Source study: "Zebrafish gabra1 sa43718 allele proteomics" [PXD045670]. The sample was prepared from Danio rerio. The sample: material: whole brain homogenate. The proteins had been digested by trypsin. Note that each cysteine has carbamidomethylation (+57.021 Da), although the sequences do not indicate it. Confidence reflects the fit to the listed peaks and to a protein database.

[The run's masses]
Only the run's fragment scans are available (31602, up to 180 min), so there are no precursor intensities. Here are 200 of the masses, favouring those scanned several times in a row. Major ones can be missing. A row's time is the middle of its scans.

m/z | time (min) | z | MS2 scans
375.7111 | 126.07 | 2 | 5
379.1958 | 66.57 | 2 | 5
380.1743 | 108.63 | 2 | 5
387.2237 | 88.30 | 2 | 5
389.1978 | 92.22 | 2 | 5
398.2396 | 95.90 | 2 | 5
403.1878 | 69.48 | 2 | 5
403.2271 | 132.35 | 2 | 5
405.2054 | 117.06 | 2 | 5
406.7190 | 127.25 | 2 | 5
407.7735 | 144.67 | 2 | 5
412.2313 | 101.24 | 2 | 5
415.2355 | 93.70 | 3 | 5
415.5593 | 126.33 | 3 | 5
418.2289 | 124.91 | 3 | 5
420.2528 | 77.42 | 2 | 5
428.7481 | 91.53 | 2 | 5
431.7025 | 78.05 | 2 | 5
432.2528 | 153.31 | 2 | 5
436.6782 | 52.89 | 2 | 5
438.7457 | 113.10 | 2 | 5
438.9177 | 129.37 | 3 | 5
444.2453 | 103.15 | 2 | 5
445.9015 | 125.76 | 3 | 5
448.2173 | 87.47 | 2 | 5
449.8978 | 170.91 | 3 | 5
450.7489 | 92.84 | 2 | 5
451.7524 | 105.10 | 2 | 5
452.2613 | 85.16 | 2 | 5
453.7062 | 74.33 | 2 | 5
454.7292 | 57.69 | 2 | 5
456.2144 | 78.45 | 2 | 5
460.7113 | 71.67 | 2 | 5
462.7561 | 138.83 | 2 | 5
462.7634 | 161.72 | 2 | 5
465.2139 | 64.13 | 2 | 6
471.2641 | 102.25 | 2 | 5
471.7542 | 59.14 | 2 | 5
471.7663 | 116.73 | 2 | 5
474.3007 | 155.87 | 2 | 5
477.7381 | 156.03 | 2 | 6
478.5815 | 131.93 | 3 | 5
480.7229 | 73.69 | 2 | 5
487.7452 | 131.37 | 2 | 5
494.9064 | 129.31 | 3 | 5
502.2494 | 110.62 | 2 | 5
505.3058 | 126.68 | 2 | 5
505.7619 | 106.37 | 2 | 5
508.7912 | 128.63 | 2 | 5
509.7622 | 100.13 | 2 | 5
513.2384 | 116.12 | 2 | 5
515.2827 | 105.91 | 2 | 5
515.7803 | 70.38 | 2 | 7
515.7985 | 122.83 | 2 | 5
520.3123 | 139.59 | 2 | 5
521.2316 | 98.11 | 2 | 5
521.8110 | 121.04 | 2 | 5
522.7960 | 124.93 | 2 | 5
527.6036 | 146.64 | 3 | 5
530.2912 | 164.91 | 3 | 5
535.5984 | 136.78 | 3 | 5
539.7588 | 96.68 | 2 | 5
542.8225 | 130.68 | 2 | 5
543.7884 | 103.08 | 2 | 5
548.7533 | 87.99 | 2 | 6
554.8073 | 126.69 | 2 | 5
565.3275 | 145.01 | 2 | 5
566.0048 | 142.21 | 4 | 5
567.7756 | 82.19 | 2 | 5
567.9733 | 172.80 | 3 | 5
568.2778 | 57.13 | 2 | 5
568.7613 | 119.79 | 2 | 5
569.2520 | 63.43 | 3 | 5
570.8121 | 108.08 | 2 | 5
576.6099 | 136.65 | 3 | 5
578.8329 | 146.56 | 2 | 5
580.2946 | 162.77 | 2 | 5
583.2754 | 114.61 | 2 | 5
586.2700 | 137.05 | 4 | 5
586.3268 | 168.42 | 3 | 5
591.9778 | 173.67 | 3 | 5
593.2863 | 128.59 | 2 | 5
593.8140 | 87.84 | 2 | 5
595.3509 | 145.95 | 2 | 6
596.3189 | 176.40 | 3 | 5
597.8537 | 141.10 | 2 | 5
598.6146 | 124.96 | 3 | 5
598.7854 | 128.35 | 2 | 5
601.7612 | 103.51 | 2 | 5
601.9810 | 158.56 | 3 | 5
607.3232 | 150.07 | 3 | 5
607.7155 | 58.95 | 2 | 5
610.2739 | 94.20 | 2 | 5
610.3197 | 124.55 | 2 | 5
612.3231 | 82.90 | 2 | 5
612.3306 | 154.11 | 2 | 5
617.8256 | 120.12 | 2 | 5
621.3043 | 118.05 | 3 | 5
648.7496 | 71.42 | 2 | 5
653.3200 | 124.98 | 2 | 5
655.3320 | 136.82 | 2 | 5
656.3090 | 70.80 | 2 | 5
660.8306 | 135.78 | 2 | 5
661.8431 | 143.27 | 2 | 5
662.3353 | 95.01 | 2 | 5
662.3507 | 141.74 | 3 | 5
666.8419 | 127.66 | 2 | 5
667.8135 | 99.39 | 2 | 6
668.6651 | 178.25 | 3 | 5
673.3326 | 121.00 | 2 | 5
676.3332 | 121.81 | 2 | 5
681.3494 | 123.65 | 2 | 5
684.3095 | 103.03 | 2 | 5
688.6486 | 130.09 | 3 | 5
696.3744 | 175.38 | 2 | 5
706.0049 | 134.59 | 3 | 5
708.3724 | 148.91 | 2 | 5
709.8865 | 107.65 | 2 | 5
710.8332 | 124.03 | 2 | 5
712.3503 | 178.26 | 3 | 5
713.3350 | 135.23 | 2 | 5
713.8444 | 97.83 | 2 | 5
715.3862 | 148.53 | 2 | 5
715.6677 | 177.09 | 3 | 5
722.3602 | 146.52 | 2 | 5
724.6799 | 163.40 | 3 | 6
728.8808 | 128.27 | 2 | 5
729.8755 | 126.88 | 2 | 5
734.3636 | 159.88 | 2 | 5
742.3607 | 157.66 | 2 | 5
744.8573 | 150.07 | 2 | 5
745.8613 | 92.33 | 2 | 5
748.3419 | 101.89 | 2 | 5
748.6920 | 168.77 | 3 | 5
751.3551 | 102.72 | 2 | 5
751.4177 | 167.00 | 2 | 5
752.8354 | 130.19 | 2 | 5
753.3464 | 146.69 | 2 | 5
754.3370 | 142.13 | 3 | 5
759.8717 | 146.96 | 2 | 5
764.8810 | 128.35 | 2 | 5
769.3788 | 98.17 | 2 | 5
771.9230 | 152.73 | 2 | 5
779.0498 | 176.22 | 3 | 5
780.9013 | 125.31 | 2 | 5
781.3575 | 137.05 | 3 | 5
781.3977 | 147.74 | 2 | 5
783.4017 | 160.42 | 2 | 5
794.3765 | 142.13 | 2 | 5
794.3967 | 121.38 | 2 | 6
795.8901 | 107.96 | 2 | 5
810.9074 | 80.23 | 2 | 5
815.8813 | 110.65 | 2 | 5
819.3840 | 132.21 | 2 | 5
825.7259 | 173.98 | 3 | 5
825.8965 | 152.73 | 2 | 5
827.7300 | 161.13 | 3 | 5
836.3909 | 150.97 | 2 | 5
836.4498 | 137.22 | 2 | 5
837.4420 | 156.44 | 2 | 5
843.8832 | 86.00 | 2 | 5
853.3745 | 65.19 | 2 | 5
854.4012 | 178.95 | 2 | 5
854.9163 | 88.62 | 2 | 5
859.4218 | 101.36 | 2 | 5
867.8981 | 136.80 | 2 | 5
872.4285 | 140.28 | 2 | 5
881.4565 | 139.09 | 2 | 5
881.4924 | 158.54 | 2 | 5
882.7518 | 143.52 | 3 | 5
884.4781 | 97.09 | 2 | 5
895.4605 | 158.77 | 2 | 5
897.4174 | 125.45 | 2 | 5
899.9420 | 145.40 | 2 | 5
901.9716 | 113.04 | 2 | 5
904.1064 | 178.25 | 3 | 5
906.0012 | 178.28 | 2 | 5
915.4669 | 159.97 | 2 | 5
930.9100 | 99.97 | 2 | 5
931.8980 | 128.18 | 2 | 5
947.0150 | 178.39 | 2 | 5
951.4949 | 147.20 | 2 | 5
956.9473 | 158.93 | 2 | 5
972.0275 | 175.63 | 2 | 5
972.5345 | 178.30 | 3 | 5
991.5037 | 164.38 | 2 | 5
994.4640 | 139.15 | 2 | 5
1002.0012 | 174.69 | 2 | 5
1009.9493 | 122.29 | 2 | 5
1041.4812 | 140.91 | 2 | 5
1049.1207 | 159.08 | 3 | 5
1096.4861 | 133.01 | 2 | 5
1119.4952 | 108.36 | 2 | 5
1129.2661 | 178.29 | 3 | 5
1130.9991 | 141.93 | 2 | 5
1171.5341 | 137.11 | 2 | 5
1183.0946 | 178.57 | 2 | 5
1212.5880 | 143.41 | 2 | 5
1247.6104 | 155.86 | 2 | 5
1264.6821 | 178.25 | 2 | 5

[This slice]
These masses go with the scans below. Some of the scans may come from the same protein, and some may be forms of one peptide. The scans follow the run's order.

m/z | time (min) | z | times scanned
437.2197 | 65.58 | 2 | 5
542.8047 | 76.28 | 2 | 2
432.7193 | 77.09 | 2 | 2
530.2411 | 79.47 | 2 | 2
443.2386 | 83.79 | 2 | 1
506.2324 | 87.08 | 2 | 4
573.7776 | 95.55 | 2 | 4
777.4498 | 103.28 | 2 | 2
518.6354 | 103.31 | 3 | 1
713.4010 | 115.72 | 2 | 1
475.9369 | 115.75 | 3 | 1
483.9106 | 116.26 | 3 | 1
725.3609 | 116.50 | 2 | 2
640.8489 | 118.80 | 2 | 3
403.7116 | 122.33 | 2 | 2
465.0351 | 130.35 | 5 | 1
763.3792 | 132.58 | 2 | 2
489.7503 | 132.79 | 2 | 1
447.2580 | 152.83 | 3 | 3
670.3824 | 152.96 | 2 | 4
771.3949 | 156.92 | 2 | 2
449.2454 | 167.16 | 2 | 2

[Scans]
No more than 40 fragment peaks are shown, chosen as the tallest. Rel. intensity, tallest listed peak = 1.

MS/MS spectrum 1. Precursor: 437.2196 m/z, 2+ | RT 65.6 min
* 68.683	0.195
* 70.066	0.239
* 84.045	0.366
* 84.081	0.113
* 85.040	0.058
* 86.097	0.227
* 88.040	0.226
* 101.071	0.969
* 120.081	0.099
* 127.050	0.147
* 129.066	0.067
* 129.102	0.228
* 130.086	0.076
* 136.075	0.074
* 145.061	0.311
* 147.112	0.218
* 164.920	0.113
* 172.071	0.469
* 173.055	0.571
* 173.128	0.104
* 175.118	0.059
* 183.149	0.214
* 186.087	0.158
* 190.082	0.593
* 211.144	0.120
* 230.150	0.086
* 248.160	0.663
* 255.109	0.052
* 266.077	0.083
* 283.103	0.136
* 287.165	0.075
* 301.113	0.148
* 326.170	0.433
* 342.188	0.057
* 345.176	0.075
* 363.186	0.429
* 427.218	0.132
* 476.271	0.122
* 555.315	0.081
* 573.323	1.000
Identified fragments:
147.112 → y1
248.160 → y2
363.186 → y3
476.271 → y4
573.323 → y5
287.165 → y5²⁺
173.055 → b2
301.113 → b3
129.102 → y1-H2O
130.086 → y1-NH3
230.150 → y2-H2O
345.176 → y3-H2O
555.315 → y5-H2O
342.188 → y6-H2O²⁺
283.103 → b3-H2O
88.040 → a1
145.061 → a2
183.149 → int PI-CO
186.087 → int GQ
211.144 → int PI
326.170 → int PID
427.218 → int PIDT
70.066 → immonium P
84.045 → immonium Q-NH3
84.081 → immonium K-NH3
86.097 → immonium L/I
101.071 → immonium Q
Suggested sequence: DGQPIDTK (firm, 99%)
Source protein: Myosin-binding protein H (mybphb, A6H8Q3)

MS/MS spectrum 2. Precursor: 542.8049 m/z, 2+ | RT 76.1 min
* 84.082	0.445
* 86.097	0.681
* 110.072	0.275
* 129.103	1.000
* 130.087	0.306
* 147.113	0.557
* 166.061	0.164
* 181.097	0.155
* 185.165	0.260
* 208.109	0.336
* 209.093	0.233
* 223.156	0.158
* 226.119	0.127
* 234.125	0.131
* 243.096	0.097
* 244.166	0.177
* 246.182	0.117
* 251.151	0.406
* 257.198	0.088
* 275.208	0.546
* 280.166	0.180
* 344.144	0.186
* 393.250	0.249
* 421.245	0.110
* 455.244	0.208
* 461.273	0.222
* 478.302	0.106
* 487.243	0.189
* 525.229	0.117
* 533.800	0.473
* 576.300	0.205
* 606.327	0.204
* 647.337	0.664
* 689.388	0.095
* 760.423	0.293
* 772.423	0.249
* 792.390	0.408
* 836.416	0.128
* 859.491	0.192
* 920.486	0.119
Identified fragments:
147.113 → y1
275.208 → y2
461.273 → y4
576.300 → y5
647.337 → y6
760.423 → y7
859.491 → y8
226.119 → b2
129.103 → y1-H2O
130.087 → y1-NH3
257.198 → y2-H2O
208.109 → b2-H2O
209.093 → b2-NH3
421.245 → b4-NH3
606.327 → b6-H2O
792.390 → b8-H2O
920.486 → b9-H2O
533.800 → prec-H2O²⁺
84.082 → immonium K-NH3
86.097 → immonium L/I
Suggested sequence: QPVIADADKK (firm, 99%)
Source protein: Myosin-binding protein H (mybphb, A6H8Q3)

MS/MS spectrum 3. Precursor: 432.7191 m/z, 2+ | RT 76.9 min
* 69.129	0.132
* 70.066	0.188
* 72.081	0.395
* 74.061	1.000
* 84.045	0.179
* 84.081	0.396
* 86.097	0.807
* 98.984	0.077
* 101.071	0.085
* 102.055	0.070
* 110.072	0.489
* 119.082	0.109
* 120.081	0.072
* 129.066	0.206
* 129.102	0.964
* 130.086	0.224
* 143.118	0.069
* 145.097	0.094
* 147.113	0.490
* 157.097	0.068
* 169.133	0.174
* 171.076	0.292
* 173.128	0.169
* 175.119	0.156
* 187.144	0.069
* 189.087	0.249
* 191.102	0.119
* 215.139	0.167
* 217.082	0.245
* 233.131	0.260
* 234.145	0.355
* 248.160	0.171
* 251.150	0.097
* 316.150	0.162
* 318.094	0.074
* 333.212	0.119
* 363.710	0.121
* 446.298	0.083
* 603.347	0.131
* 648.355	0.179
Identified fragments:
147.113 → y1
234.145 → y2
333.212 → y3
446.298 → y4
648.355 → y6
217.082 → b2
129.102 → y1-H2O
130.086 → y1-NH3
215.139 → y4-NH3²⁺
74.061 → a1
189.087 → a2
316.150 → int SDL
318.094 → int DSD
72.081 → immonium V
84.081 → immonium K-NH3
86.097 → immonium L/I
Suggested sequence: TDSDLVSK (firm, 99%)
Source protein: Small nuclear ribonucleoprotein polypeptide B2 (snrpb2, R4GDR2)

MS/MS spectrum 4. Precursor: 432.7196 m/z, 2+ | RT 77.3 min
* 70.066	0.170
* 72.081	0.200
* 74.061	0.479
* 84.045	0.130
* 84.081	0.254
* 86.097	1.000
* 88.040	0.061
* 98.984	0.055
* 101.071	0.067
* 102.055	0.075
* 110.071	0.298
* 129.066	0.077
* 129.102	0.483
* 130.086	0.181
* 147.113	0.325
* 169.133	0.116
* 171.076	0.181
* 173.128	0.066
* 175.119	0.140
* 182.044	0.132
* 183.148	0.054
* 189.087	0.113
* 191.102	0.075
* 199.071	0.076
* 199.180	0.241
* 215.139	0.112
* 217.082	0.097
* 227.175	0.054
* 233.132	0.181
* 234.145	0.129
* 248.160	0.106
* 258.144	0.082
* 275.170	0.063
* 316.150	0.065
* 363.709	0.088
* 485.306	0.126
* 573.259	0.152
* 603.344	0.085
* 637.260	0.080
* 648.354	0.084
The same precursor as scan 3 and at about the same time. Recurring here: that scan's b2, y1, y2 and y6.
Identified fragments:
147.113 → y1
234.145 → y2
648.354 → y6
217.082 → b2
129.102 → y1-H2O
130.086 → y1-NH3
215.139 → y4-NH3²⁺
199.071 → b2-H2O
74.061 → a1
189.087 → a2
316.150 → int SDL
72.081 → immonium V
84.081 → immonium K-NH3
86.097 → immonium L/I
88.040 → immonium D
Suggested sequence: TDSDLVSK (good, 90%)
Source protein: Small nuclear ribonucleoprotein polypeptide B2 (snrpb2, R4GDR2)

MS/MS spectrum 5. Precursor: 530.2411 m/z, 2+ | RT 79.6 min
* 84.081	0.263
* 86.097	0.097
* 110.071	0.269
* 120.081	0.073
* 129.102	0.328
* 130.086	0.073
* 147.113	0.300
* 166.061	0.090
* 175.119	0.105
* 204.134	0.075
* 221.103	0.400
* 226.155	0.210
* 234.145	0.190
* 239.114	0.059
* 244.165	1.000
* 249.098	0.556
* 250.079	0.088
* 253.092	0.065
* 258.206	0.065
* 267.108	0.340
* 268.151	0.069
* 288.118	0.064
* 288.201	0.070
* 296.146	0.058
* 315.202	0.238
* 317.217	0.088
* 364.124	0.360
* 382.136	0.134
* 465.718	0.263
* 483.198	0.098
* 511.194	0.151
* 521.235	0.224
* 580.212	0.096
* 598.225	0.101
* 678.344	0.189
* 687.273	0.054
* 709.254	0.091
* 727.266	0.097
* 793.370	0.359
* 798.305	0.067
Identified fragments:
147.113 → y1
244.165 → y2
315.202 → y3
678.344 → y6
793.370 → y7
465.718 → y8²⁺
267.108 → b2
382.136 → b3
129.102 → y1-H2O
130.086 → y1-NH3
226.155 → y2-H2O
249.098 → b2-H2O
364.124 → b3-H2O
511.194 → b4-H2O
598.225 → b5-H2O
727.266 → b6-H2O
798.305 → b7-H2O
239.114 → a2
521.235 → prec-H2O²⁺
253.092 → int HD
288.118 → int SEA
84.081 → immonium K-NH3
110.071 → immonium H
120.081 → immonium F
Suggested sequence: EHDFSEAPK (firm, 99%)
Source protein: Myosin-binding protein H (mybphb, A6H8Q3)

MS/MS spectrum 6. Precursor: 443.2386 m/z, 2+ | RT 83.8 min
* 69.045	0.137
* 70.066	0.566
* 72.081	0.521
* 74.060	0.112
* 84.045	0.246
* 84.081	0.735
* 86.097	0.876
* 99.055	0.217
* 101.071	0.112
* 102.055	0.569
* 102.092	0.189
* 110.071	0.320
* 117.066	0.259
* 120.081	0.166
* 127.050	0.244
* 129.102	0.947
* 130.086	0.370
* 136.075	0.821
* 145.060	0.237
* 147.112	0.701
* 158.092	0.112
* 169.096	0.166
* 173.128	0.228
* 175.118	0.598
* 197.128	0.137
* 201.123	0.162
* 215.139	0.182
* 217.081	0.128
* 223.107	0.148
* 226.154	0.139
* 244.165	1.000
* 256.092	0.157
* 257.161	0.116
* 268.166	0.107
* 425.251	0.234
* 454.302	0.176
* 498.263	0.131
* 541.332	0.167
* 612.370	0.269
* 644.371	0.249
Identified fragments:
147.112 → y1
244.165 → y2
454.302 → y4
541.332 → y5
612.370 → y6
145.060 → b2
129.102 → y1-H2O
130.086 → y1-NH3
226.154 → y2-H2O
127.050 → b2-H2O
256.092 → b3-H2O
117.066 → a2
70.066 → immonium P
84.045 → immonium E-H2O
84.081 → immonium K-NH3
86.097 → immonium L/I
102.055 → immonium E
Suggested sequence: GSEASPLPK (firm, 99%)
Source protein: Membrane-associated progesterone receptor component 2 (pgrmc2, Q7SZC7)

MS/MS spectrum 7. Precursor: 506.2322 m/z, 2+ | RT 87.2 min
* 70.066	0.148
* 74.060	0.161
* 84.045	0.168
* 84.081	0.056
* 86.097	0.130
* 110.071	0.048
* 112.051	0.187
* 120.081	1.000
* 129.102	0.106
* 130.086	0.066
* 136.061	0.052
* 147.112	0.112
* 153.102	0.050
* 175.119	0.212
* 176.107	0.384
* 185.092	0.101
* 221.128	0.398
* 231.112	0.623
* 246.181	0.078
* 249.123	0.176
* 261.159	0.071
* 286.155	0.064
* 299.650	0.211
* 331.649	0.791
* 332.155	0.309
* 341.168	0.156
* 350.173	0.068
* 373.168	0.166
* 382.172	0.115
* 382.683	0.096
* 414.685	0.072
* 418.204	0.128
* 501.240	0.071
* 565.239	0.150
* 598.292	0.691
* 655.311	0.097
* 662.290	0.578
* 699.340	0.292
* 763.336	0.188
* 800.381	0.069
Identified fragments:
175.119 → y1
418.204 → y3
565.239 → y4
662.290 → y5
331.649 → y5²⁺
763.336 → y6
382.172 → y6²⁺
249.123 → b2
350.173 → b3
501.240 → y4-CH4SO
598.292 → y5-CH4SO
299.650 → y5-CH4SO²⁺
699.340 → y6-CH4SO
373.168 → y6-H2O²⁺
231.112 → b2-H2O
332.155 → b3-H2O
221.128 → a2
70.066 → immonium P
74.060 → immonium T
84.045 → immonium Q-NH3
120.081 → immonium F
Suggested sequence: FTTPM[Oxidation]QDR (firm, 99%)
Source protein: Myosin-binding protein H (mybphb, A6H8Q3)

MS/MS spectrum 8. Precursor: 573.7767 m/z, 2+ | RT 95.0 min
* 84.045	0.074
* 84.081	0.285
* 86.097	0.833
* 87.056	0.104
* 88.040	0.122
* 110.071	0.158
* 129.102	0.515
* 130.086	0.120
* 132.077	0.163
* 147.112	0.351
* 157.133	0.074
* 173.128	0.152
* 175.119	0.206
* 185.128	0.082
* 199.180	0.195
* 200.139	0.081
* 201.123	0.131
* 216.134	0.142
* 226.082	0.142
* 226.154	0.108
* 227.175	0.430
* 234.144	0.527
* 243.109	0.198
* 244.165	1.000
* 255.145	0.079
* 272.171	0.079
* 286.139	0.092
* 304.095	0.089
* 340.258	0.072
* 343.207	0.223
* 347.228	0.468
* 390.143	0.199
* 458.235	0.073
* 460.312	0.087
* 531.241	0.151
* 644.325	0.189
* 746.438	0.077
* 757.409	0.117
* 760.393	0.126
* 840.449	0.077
Identified fragments:
147.112 → y1
244.165 → y2
531.241 → y5
644.325 → y6
757.409 → y7
243.109 → b2
390.143 → b3
129.102 → y1-H2O
130.086 → y1-NH3
226.154 → y2-H2O
840.449 → y8-CH4SO
226.082 → b2-NH3
87.056 → a1
199.180 → int II-CO
227.175 → int II
286.139 → int IGD
84.045 → immonium Q-NH3
84.081 → immonium K-NH3
86.097 → immonium L/I
88.040 → immonium D
Suggested sequence: NQM[Oxidation]IIGDDPK (fair, 80%) / NQM[Oxidation]LLGDDPK (speculative, 20%)
Source protein: Myosin-binding protein H (mybphb, A6H8Q3)

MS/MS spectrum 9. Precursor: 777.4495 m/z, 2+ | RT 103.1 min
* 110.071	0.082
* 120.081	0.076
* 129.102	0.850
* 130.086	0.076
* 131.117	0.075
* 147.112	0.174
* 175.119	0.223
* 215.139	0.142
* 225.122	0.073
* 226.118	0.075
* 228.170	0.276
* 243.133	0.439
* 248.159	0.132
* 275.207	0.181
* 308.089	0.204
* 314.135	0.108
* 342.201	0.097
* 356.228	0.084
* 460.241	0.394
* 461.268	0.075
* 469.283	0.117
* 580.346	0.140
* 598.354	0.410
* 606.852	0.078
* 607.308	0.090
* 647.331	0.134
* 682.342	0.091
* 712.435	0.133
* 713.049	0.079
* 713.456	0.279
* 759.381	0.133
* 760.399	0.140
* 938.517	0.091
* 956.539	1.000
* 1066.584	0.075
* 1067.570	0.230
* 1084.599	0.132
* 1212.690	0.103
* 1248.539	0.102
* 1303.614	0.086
Compared with scan 2, the neutral mass is about 469.29 Da heavier. The peaks in common include scan 2's y1, y2, y4 and y6.
Identified fragments:
147.112 → y1
275.207 → y2
461.268 → y4
647.331 → y6
956.539 → y9
1084.599 → y10
1212.690 → y11
606.852 → y11²⁺
243.133 → b2
342.201 → b3
598.354 → b5
129.102 → y1-H2O
130.086 → y1-NH3
1066.584 → y10-H2O
1067.570 → y10-NH3
225.122 → b2-H2O
580.346 → b5-H2O
215.139 → a2
226.118 → int QP
228.170 → int VK
356.228 → int VKQ
Suggested sequence: LEVKQPVIADADKK (firm, 99%)
Source protein: Myosin-binding protein H (mybphb, A6H8Q3)

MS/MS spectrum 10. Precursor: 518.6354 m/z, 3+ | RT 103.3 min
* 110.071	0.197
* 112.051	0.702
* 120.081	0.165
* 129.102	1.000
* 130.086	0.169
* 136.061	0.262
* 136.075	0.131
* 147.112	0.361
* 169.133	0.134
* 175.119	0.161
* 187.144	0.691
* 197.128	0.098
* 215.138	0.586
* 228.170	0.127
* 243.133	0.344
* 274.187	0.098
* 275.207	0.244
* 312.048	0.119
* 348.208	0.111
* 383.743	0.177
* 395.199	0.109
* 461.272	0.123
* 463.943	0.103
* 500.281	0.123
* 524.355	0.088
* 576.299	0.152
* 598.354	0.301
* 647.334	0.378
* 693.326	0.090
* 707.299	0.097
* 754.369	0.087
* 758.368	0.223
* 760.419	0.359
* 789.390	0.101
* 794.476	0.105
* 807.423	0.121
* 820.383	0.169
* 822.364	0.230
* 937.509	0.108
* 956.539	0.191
Same neutral mass as scan 9, in a different charge state and at about the same time. Shared peaks include scan 9's b2, b5, y1, y2, y4, y6 and y9.
Identified fragments:
147.112 → y1
275.207 → y2
461.272 → y4
576.299 → y5
647.334 → y6
760.419 → y7
956.539 → y9
243.133 → b2
598.354 → b5
348.208 → b6²⁺
794.476 → b7
129.102 → y1-H2O
130.086 → y1-NH3
215.138 → a2
Suggested sequence: LEVKQPVIADADKK (firm, 99%)
Source protein: Myosin-binding protein H (mybphb, A6H8Q3)

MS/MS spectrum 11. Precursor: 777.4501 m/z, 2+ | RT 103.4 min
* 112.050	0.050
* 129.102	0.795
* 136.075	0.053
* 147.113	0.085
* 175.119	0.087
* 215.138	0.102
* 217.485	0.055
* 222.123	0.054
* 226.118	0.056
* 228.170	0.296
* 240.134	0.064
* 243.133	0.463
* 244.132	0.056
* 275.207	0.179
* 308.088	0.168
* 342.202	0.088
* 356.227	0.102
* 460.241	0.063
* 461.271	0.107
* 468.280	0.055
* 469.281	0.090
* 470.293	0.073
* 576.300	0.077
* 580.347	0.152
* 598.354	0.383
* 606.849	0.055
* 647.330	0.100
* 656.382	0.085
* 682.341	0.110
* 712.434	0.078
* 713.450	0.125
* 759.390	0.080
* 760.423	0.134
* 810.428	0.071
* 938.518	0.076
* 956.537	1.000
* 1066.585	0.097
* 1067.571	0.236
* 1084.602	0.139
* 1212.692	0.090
The same precursor as scan 9 and at about the same time. Recurring here: that scan's y1, y2, y4, y6, y9, y10, y11 and y11²⁺.
Identified fragments:
147.113 → y1
275.207 → y2
461.271 → y4
576.300 → y5
647.330 → y6
760.423 → y7
956.537 → y9
1084.602 → y10
1212.692 → y11
606.849 → y11²⁺
656.382 → y12²⁺
243.133 → b2
342.202 → b3
470.293 → b4
598.354 → b5
129.102 → y1-H2O
1066.585 → y10-H2O
1067.571 → y10-NH3
580.347 → b5-H2O
215.138 → a2
226.118 → int QP
228.170 → int VK
356.227 → int VKQ
Suggested sequence: LEVKQPVIADADKK (firm, 99%)
Source protein: Myosin-binding protein H (mybphb, A6H8Q3)

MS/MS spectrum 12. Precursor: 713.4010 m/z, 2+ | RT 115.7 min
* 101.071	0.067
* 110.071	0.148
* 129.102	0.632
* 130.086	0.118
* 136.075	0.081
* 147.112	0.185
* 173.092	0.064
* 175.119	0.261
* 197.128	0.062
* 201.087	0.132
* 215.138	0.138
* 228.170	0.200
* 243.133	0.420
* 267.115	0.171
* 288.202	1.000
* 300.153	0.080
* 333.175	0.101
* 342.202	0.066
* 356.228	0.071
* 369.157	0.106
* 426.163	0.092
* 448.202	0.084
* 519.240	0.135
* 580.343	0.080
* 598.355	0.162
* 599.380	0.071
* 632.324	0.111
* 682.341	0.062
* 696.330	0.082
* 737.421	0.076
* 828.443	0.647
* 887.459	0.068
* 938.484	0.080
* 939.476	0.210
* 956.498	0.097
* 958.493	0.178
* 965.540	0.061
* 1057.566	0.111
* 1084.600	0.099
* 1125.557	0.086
Compared with scan 10, the neutral mass is about 128.10 Da lighter. Shared peaks include that scan's b2, b5 and y1. Moved by the same mass: that scan's y4 to 333.175 (y3 here), y5 to 448.202 (y4 here), y6 to 519.240 (y5 here), y7 to 632.324 (y6 here), y9 to 828.443 (y8 here).
Identified fragments:
147.112 → y1
333.175 → y3
448.202 → y4
519.240 → y5
632.324 → y6
828.443 → y8
956.498 → y9
1084.600 → y10
243.133 → b2
342.202 → b3
598.355 → b5
129.102 → y1-H2O
130.086 → y1-NH3
938.484 → y9-H2O
939.476 → y9-NH3
580.343 → b5-H2O
215.138 → a2
197.128 → int PV
228.170 → int VK
300.153 → int IAD
356.228 → int VKQ
101.071 → immonium Q
Suggested sequence: LEVKQPVIADADK (firm, 99%)
Source protein: Myosin-binding protein H (mybphb, A6H8Q3)

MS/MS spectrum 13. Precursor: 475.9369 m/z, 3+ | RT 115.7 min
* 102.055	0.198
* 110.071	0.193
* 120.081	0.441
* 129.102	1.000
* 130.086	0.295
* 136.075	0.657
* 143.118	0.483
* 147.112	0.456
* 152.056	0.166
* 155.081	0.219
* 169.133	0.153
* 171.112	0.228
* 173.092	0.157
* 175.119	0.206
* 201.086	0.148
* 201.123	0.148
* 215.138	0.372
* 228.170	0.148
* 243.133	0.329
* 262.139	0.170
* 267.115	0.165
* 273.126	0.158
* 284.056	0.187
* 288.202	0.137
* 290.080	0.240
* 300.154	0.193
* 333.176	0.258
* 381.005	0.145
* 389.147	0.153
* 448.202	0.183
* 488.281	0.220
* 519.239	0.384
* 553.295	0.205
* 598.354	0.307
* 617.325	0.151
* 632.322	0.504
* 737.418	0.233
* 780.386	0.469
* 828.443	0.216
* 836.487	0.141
Same neutral mass as scan 12, in a different charge state and at about the same time. Shared peaks include that scan's b2, b5, y1, y3, y4, y5, y6 and y8.
Identified fragments:
147.112 → y1
262.139 → y2
333.176 → y3
448.202 → y4
519.239 → y5
632.322 → y6
828.443 → y8
243.133 → b2
598.354 → b5
129.102 → y1-H2O
130.086 → y1-NH3
215.138 → a2
300.154 → int IAD
102.055 → immonium E
Suggested sequence: LEVKQPVIADADK (firm, 99%)
Source protein: Myosin-binding protein H (mybphb, A6H8Q3)

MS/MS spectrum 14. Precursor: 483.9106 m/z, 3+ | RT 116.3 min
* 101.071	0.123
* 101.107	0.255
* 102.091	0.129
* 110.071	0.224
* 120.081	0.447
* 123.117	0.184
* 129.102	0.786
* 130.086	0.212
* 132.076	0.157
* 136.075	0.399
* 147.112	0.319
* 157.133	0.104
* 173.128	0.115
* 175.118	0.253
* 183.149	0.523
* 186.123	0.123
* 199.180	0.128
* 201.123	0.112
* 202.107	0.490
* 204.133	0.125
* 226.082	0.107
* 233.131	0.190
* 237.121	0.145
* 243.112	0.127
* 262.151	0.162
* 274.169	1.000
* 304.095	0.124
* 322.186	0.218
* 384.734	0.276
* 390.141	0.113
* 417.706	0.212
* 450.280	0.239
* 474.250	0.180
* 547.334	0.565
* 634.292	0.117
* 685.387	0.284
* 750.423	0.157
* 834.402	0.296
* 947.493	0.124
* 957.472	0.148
Identified fragments:
175.118 → y1
322.186 → y2
450.280 → y3
547.334 → y4
274.169 → y4²⁺
834.402 → y7
417.706 → y7²⁺
947.493 → y8
474.250 → y8²⁺
243.112 → b2
390.141 → b3
226.082 → b2-NH3
101.071 → immonium Q
101.107 → immonium K
120.081 → immonium F
Suggested sequence: NQM[Oxidation]IIGDDPKFR (fair, 80%) / NQM[Oxidation]LLGDDPKFR (speculative, 20%)
Source protein: Myosin-binding protein H (mybphb, A6H8Q3)

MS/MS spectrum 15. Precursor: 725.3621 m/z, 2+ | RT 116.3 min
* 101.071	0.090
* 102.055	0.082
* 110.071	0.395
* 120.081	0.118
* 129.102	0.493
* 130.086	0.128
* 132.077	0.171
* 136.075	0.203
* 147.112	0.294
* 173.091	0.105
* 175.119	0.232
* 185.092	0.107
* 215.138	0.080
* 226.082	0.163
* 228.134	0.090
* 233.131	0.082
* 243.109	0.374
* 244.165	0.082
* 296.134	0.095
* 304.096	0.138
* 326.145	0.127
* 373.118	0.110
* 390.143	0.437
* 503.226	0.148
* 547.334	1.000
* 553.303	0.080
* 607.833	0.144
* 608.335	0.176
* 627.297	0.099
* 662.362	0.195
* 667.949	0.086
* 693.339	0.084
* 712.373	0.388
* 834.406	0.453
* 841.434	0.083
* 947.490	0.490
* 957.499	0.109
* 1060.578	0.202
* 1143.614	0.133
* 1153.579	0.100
Identified fragments:
175.119 → y1
547.334 → y4
662.362 → y5
834.406 → y7
947.490 → y8
1060.578 → y9
243.109 → b2
390.143 → b3
503.226 → b4
1143.614 → y10-CH4SO
226.082 → b2-NH3
326.145 → b3-CH4SO
373.118 → b3-NH3
101.071 → immonium Q
120.081 → immonium F
Suggested sequence: NQM[Oxidation]IIGDDPKFR (fair, 80%) / NQM[Oxidation]LLGDDPKFR (speculative, 20%)
Source protein: Myosin-binding protein H (mybphb, A6H8Q3)

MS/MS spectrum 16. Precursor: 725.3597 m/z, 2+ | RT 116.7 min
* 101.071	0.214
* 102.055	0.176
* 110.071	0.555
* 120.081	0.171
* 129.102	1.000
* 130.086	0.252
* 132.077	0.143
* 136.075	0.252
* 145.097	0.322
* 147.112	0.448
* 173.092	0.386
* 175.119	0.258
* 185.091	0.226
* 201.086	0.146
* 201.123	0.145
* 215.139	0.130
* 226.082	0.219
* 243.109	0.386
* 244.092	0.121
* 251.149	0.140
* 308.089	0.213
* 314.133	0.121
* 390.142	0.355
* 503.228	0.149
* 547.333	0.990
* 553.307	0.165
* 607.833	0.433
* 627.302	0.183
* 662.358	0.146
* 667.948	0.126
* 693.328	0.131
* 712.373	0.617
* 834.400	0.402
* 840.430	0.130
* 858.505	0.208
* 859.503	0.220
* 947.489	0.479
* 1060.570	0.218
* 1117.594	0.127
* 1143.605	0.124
Identified fragments:
175.119 → y1
547.333 → y4
662.358 → y5
834.400 → y7
947.489 → y8
1060.570 → y9
243.109 → b2
390.142 → b3
503.228 → b4
1143.605 → y10-CH4SO
226.082 → b2-NH3
101.071 → immonium Q
120.081 → immonium F
Suggested sequence: NQM[Oxidation]IIGDDPKFR (fair, 80%) / NQM[Oxidation]LLGDDPKFR (speculative, 20%)
Source protein: Myosin-binding protein H (mybphb, A6H8Q3)

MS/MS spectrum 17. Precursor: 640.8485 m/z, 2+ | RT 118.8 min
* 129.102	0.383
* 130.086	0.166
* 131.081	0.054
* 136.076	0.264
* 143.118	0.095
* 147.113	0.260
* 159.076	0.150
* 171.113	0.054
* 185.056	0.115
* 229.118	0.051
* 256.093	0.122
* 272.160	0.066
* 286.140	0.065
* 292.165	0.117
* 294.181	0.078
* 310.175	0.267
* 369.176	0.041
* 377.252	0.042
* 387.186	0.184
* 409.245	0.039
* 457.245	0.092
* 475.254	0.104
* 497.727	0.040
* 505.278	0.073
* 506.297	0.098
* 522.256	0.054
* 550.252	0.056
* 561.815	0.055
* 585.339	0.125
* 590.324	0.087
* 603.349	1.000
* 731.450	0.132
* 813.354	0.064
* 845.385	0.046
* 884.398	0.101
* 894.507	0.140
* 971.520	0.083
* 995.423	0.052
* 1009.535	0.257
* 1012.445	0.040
Identified fragments:
147.113 → y1
310.175 → y2
409.245 → y3
506.297 → y4
603.349 → y5
731.450 → y6
894.507 → y7
1009.535 → y8
561.815 → y9²⁺
590.324 → y10²⁺
159.076 → b2
272.160 → b3
387.186 → b4
550.252 → b5
971.520 → b9
129.102 → y1-H2O
130.086 → y1-NH3
292.165 → y2-H2O
369.176 → b4-H2O
131.081 → a2
522.256 → a5
143.118 → int GI-CO
171.113 → int GI
229.118 → int ID
286.140 → int GID
294.181 → int PPV
457.245 → int PPVY
136.076 → immonium Y
Suggested sequence: TGIDYKPPVYK (firm, 99%)
Source protein: Myosin-binding protein H (mybphb, A6H8Q3)

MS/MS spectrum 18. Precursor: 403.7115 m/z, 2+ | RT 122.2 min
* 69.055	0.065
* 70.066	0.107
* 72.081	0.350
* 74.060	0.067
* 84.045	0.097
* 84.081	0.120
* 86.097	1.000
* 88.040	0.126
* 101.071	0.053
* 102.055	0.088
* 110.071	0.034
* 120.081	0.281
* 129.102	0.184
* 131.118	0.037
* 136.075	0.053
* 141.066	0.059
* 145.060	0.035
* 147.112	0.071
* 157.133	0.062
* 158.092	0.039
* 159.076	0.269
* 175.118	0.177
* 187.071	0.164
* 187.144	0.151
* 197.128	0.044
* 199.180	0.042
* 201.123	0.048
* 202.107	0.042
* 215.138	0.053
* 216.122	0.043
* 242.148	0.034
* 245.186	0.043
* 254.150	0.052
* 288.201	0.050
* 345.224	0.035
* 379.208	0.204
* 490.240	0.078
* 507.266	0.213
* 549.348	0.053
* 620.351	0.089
Identified fragments:
175.118 → y1
379.208 → y3
507.266 → y4
620.351 → y5
187.071 → b2
158.092 → y1-NH3
490.240 → y4-NH3
88.040 → a1
159.076 → a2
242.148 → int LQ
84.045 → immonium Q-NH3
86.097 → immonium L/I
101.071 → immonium Q
120.081 → immonium F
Suggested sequence: DALQGFR (good, 95%)
Source protein: Small nuclear ribonucleoprotein polypeptide B2 (snrpb2, R4GDR2)

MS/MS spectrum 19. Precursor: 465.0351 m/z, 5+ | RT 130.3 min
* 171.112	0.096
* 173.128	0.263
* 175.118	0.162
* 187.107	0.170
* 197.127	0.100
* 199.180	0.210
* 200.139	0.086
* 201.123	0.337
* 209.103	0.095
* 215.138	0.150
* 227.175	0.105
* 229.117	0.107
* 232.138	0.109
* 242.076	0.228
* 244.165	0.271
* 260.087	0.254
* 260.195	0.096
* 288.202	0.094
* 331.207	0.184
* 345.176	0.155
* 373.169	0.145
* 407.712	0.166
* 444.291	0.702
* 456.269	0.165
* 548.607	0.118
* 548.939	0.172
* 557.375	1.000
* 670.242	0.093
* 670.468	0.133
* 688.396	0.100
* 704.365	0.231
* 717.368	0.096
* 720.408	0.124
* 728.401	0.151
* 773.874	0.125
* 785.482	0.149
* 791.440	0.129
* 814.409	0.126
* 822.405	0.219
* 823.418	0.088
Identified fragments:
244.165 → y2
773.874 → y13²⁺
822.405 → b14²⁺
548.607 → b14³⁺
548.939 → b14³⁺ 13C
Suggested sequence: TGIDYKPPVYKEHDFSEAPK (tentative, 60%)
Source protein: Myosin-binding protein H (mybphb, A6H8Q3), if the peptide is right
Another precursor seems to contribute: GSDIIIVGR, charge 2, m/z 465.28; its peaks: y1 175.118, y2 232.138, b3 260.087, y3 331.207, b4 373.169, y4 444.291, y5 557.375, y7 785.482

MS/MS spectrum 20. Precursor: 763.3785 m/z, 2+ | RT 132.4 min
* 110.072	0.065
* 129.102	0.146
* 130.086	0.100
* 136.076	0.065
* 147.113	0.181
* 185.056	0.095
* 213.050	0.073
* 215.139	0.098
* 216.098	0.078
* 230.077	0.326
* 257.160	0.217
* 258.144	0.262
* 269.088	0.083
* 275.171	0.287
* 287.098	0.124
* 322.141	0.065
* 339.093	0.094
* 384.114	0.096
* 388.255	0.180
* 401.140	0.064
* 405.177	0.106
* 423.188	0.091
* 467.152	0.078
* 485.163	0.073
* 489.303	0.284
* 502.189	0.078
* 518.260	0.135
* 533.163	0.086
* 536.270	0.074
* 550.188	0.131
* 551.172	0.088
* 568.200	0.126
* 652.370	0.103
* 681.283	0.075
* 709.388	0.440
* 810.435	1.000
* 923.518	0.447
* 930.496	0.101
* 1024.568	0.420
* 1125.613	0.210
Identified fragments:
147.113 → y1
275.171 → y2
388.255 → y3
489.303 → y4
652.370 → y5
709.388 → y6
810.435 → y7
923.518 → y8
1024.568 → y9
1125.613 → y10
230.077 → b2
287.098 → b3
401.140 → b4
502.189 → b5
129.102 → y1-H2O
130.086 → y1-NH3
257.160 → y2-H2O
258.144 → y2-NH3
213.050 → b2-NH3
269.088 → b3-H2O
384.114 → b4-NH3
485.163 → b5-NH3
215.139 → int TI
216.098 → int NT
322.141 → int TGY
423.188 → int TGYT
136.076 → immonium Y
Suggested sequence: DNGNTTITGYTIQK (firm, 99%)
Source protein: Myosin-binding protein H (mybphb, A6H8Q3)

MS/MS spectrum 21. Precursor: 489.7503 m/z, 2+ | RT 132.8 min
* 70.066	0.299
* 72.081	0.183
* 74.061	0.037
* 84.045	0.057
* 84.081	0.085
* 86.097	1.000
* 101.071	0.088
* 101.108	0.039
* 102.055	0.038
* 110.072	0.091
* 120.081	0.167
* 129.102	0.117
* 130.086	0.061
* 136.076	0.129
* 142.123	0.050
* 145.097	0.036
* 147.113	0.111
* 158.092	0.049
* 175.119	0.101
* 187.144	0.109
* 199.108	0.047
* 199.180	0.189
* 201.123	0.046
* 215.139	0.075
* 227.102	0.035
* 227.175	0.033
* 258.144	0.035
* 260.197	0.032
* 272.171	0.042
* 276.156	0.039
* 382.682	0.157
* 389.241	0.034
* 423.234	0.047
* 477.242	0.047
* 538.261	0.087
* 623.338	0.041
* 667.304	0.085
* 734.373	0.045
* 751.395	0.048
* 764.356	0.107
Identified fragments:
175.119 → y1
423.234 → y3
538.261 → y4
667.304 → y5
764.356 → y6
382.682 → y6²⁺
215.139 → b2
158.092 → y1-NH3
187.144 → a2
199.108 → int TP
227.102 → int PE
70.066 → immonium P
74.061 → immonium T
84.045 → immonium E-H2O
86.097 → immonium L/I
102.055 → immonium E
120.081 → immonium F
Suggested sequence: LTPEDFTR (firm, 99%)
Source protein: Vacuolar protein sorting-associated protein VTA1 homolog (vta1, A0A2R8RJY3)

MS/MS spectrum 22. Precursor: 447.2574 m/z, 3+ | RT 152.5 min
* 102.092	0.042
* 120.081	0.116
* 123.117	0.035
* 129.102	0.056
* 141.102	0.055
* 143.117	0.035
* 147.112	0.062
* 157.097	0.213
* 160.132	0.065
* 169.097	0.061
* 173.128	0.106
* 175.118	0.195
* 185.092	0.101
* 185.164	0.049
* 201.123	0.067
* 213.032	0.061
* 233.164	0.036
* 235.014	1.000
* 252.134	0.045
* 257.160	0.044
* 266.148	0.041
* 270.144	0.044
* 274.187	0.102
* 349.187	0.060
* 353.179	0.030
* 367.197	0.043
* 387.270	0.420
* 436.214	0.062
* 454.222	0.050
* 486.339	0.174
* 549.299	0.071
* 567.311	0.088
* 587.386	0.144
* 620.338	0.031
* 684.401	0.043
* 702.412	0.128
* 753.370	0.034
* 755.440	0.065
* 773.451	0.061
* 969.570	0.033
Identified fragments:
175.118 → y1
274.187 → y2
387.270 → y3
486.339 → y4
587.386 → y5
702.412 → y6
773.451 → y7
185.092 → b2
353.179 → b4
567.311 → b6
753.370 → b8
257.160 → y2-NH3
684.401 → y6-H2O
755.440 → y7-H2O
969.570 → y9-H2O
436.214 → b5-H2O
549.299 → b6-H2O
620.338 → b7-H2O
157.097 → a2
141.102 → int PA-CO
169.097 → int PA
173.128 → int TV-CO
201.123 → int TV
252.134 → int PAT-H2O
266.148 → int PPA
270.144 → int PAT
367.197 → int PPAT
Suggested sequence: SPPATLADTVLVR (firm, 99%)
Source protein: Myosin-binding protein H (mybphb, A6H8Q3)

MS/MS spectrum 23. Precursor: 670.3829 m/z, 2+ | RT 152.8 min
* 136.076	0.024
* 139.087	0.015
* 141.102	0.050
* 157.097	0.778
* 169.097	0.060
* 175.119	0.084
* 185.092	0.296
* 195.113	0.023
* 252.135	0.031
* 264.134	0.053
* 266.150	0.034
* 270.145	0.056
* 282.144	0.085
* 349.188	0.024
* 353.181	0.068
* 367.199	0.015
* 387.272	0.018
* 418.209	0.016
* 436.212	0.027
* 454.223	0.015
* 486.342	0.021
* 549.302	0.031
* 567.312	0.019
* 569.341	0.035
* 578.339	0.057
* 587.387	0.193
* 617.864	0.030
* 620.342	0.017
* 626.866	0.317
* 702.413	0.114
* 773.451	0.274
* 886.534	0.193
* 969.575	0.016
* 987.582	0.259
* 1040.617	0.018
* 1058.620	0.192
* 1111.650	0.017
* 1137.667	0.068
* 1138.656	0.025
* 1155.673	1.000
The same neutral mass as scan 22, at another charge and at about the same time. Shared peaks include that scan's b4, b6, y1, y3, y4, y5, y6 and y7.
Identified fragments:
175.119 → y1
387.272 → y3
486.342 → y4
587.387 → y5
702.413 → y6
773.451 → y7
886.534 → y8
987.582 → y9
1058.620 → y10
1155.673 → y11
578.339 → y11²⁺
626.866 → y12²⁺
185.092 → b2
282.144 → b3
353.181 → b4
567.312 → b6
969.575 → y9-H2O
1040.617 → y10-H2O
1137.667 → y11-H2O
617.864 → y12-H2O²⁺
264.134 → b3-H2O
549.302 → b6-H2O
620.342 → b7-H2O
157.097 → a2
141.102 → int PA-CO
169.097 → int PA
195.113 → int PP
252.135 → int PAT-H2O
266.150 → int PPA
270.145 → int PAT
367.199 → int PPAT
Suggested sequence: SPPATLADTVLVR (firm, 99%)
Source protein: Myosin-binding protein H (mybphb, A6H8Q3)

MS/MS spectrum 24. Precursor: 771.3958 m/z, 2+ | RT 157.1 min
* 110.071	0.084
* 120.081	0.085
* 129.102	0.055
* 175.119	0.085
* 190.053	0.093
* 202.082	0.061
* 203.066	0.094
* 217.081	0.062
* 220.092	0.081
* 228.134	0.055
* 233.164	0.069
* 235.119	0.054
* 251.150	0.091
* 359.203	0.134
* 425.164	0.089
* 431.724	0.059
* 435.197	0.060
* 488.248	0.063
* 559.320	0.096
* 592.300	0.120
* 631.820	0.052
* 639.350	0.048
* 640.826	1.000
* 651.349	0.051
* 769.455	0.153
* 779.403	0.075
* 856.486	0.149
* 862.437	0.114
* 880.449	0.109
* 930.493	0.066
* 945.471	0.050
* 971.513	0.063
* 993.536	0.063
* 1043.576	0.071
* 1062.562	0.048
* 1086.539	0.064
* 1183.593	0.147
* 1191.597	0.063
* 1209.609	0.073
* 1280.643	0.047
Identified fragments:
220.092 → y2
251.150 → b2
651.349 → b6
779.403 → b7
880.449 → b8
993.536 → b9
1209.609 → b11
202.082 → y2-H2O
203.066 → y2-NH3
862.437 → b8-H2O
431.724 → b8-H2O²⁺
1062.562 → b10-H2O
1191.597 → b11-H2O
110.071 → immonium H
Suggested sequence: IHATLDQTLSELNS (firm, 99%)
Source protein: Tropomyosin 3 (tpm3, A0A2R8Q650)

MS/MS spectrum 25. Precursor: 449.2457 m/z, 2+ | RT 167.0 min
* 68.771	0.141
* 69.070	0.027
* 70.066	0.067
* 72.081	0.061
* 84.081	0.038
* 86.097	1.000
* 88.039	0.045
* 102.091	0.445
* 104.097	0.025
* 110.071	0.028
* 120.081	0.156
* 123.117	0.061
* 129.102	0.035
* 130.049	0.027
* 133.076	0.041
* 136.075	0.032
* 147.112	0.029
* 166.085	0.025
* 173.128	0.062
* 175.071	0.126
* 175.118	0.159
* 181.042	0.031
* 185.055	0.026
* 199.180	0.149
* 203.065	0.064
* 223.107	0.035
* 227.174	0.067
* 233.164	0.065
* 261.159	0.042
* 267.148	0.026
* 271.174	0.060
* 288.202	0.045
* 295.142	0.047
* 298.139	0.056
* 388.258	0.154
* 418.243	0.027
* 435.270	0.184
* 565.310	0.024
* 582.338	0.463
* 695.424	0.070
Identified fragments:
175.118 → y1
288.202 → y2
435.270 → y3
582.338 → y4
695.424 → y5
203.065 → b2
271.174 → y2-NH3
418.243 → y3-NH3
565.310 → y4-NH3
185.055 → b2-H2O
298.139 → b3-H2O
88.039 → a1
175.071 → a2
233.164 → int IF-CO
261.159 → int IF
267.148 → int FF-CO
295.142 → int FF
86.097 → immonium L/I
120.081 → immonium F
Suggested sequence: DSIFFIR (firm, 99%)
Source protein: Myosin-binding protein H (mybphb, A6H8Q3)

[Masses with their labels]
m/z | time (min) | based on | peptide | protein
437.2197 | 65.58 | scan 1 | DGQPIDTK | mybphb
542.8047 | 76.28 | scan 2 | QPVIADADKK | mybphb
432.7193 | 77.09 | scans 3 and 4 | TDSDLVSK | snrpb2
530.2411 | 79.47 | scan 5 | EHDFSEAPK | mybphb
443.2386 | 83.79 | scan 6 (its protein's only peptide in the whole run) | GSEASPLPK | pgrmc2 (rests on one peptide)
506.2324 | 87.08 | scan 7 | FTTPM[Oxidation]QDR | mybphb
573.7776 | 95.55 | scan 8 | NQM[Oxidation]IIGDDPK (I or L uncertain) | mybphb
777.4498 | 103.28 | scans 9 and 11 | LEVKQPVIADADKK | mybphb
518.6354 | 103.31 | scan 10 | LEVKQPVIADADKK | mybphb
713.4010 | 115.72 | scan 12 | LEVKQPVIADADK | mybphb
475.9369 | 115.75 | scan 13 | LEVKQPVIADADK | mybphb
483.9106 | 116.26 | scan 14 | NQM[Oxidation]IIGDDPKFR (I or L uncertain) | mybphb
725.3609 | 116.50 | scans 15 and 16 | NQM[Oxidation]IIGDDPKFR (I or L uncertain) | mybphb
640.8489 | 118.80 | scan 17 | TGIDYKPPVYK | mybphb
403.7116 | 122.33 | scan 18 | DALQGFR | snrpb2
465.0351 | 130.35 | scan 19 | TGIDYKPPVYKEHDFSEAPK (uncertain) | mybphb, if the peptide is right
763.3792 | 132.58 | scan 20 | DNGNTTITGYTIQK | mybphb
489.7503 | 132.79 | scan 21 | LTPEDFTR | vta1
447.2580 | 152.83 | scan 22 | SPPATLADTVLVR | mybphb
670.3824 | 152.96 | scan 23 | SPPATLADTVLVR | mybphb
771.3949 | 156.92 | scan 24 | IHATLDQTLSELNS | tpm3
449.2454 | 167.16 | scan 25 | DSIFFIR | mybphb

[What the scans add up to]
- Scans 1, 2, 5, 7, 8, 9, 10, 11, 12, 13, 14, 15, 16, 17, 20, 22, 23 and 25: 12 peptides of Myosin-binding protein H (mybphb, A6H8Q3). These scans cover residues 201-213, 258-265, 275-281, 339-352, 411-438, 465-476 and 516-529 of its 529 residues. Scan 19 may belong here too.
- Scans 3, 4 and 18: 2 peptides of Small nuclear ribonucleoprotein polypeptide B2 (snrpb2, R4GDR2). These scans cover residues 86-93 and 200-206 of its 220 residues.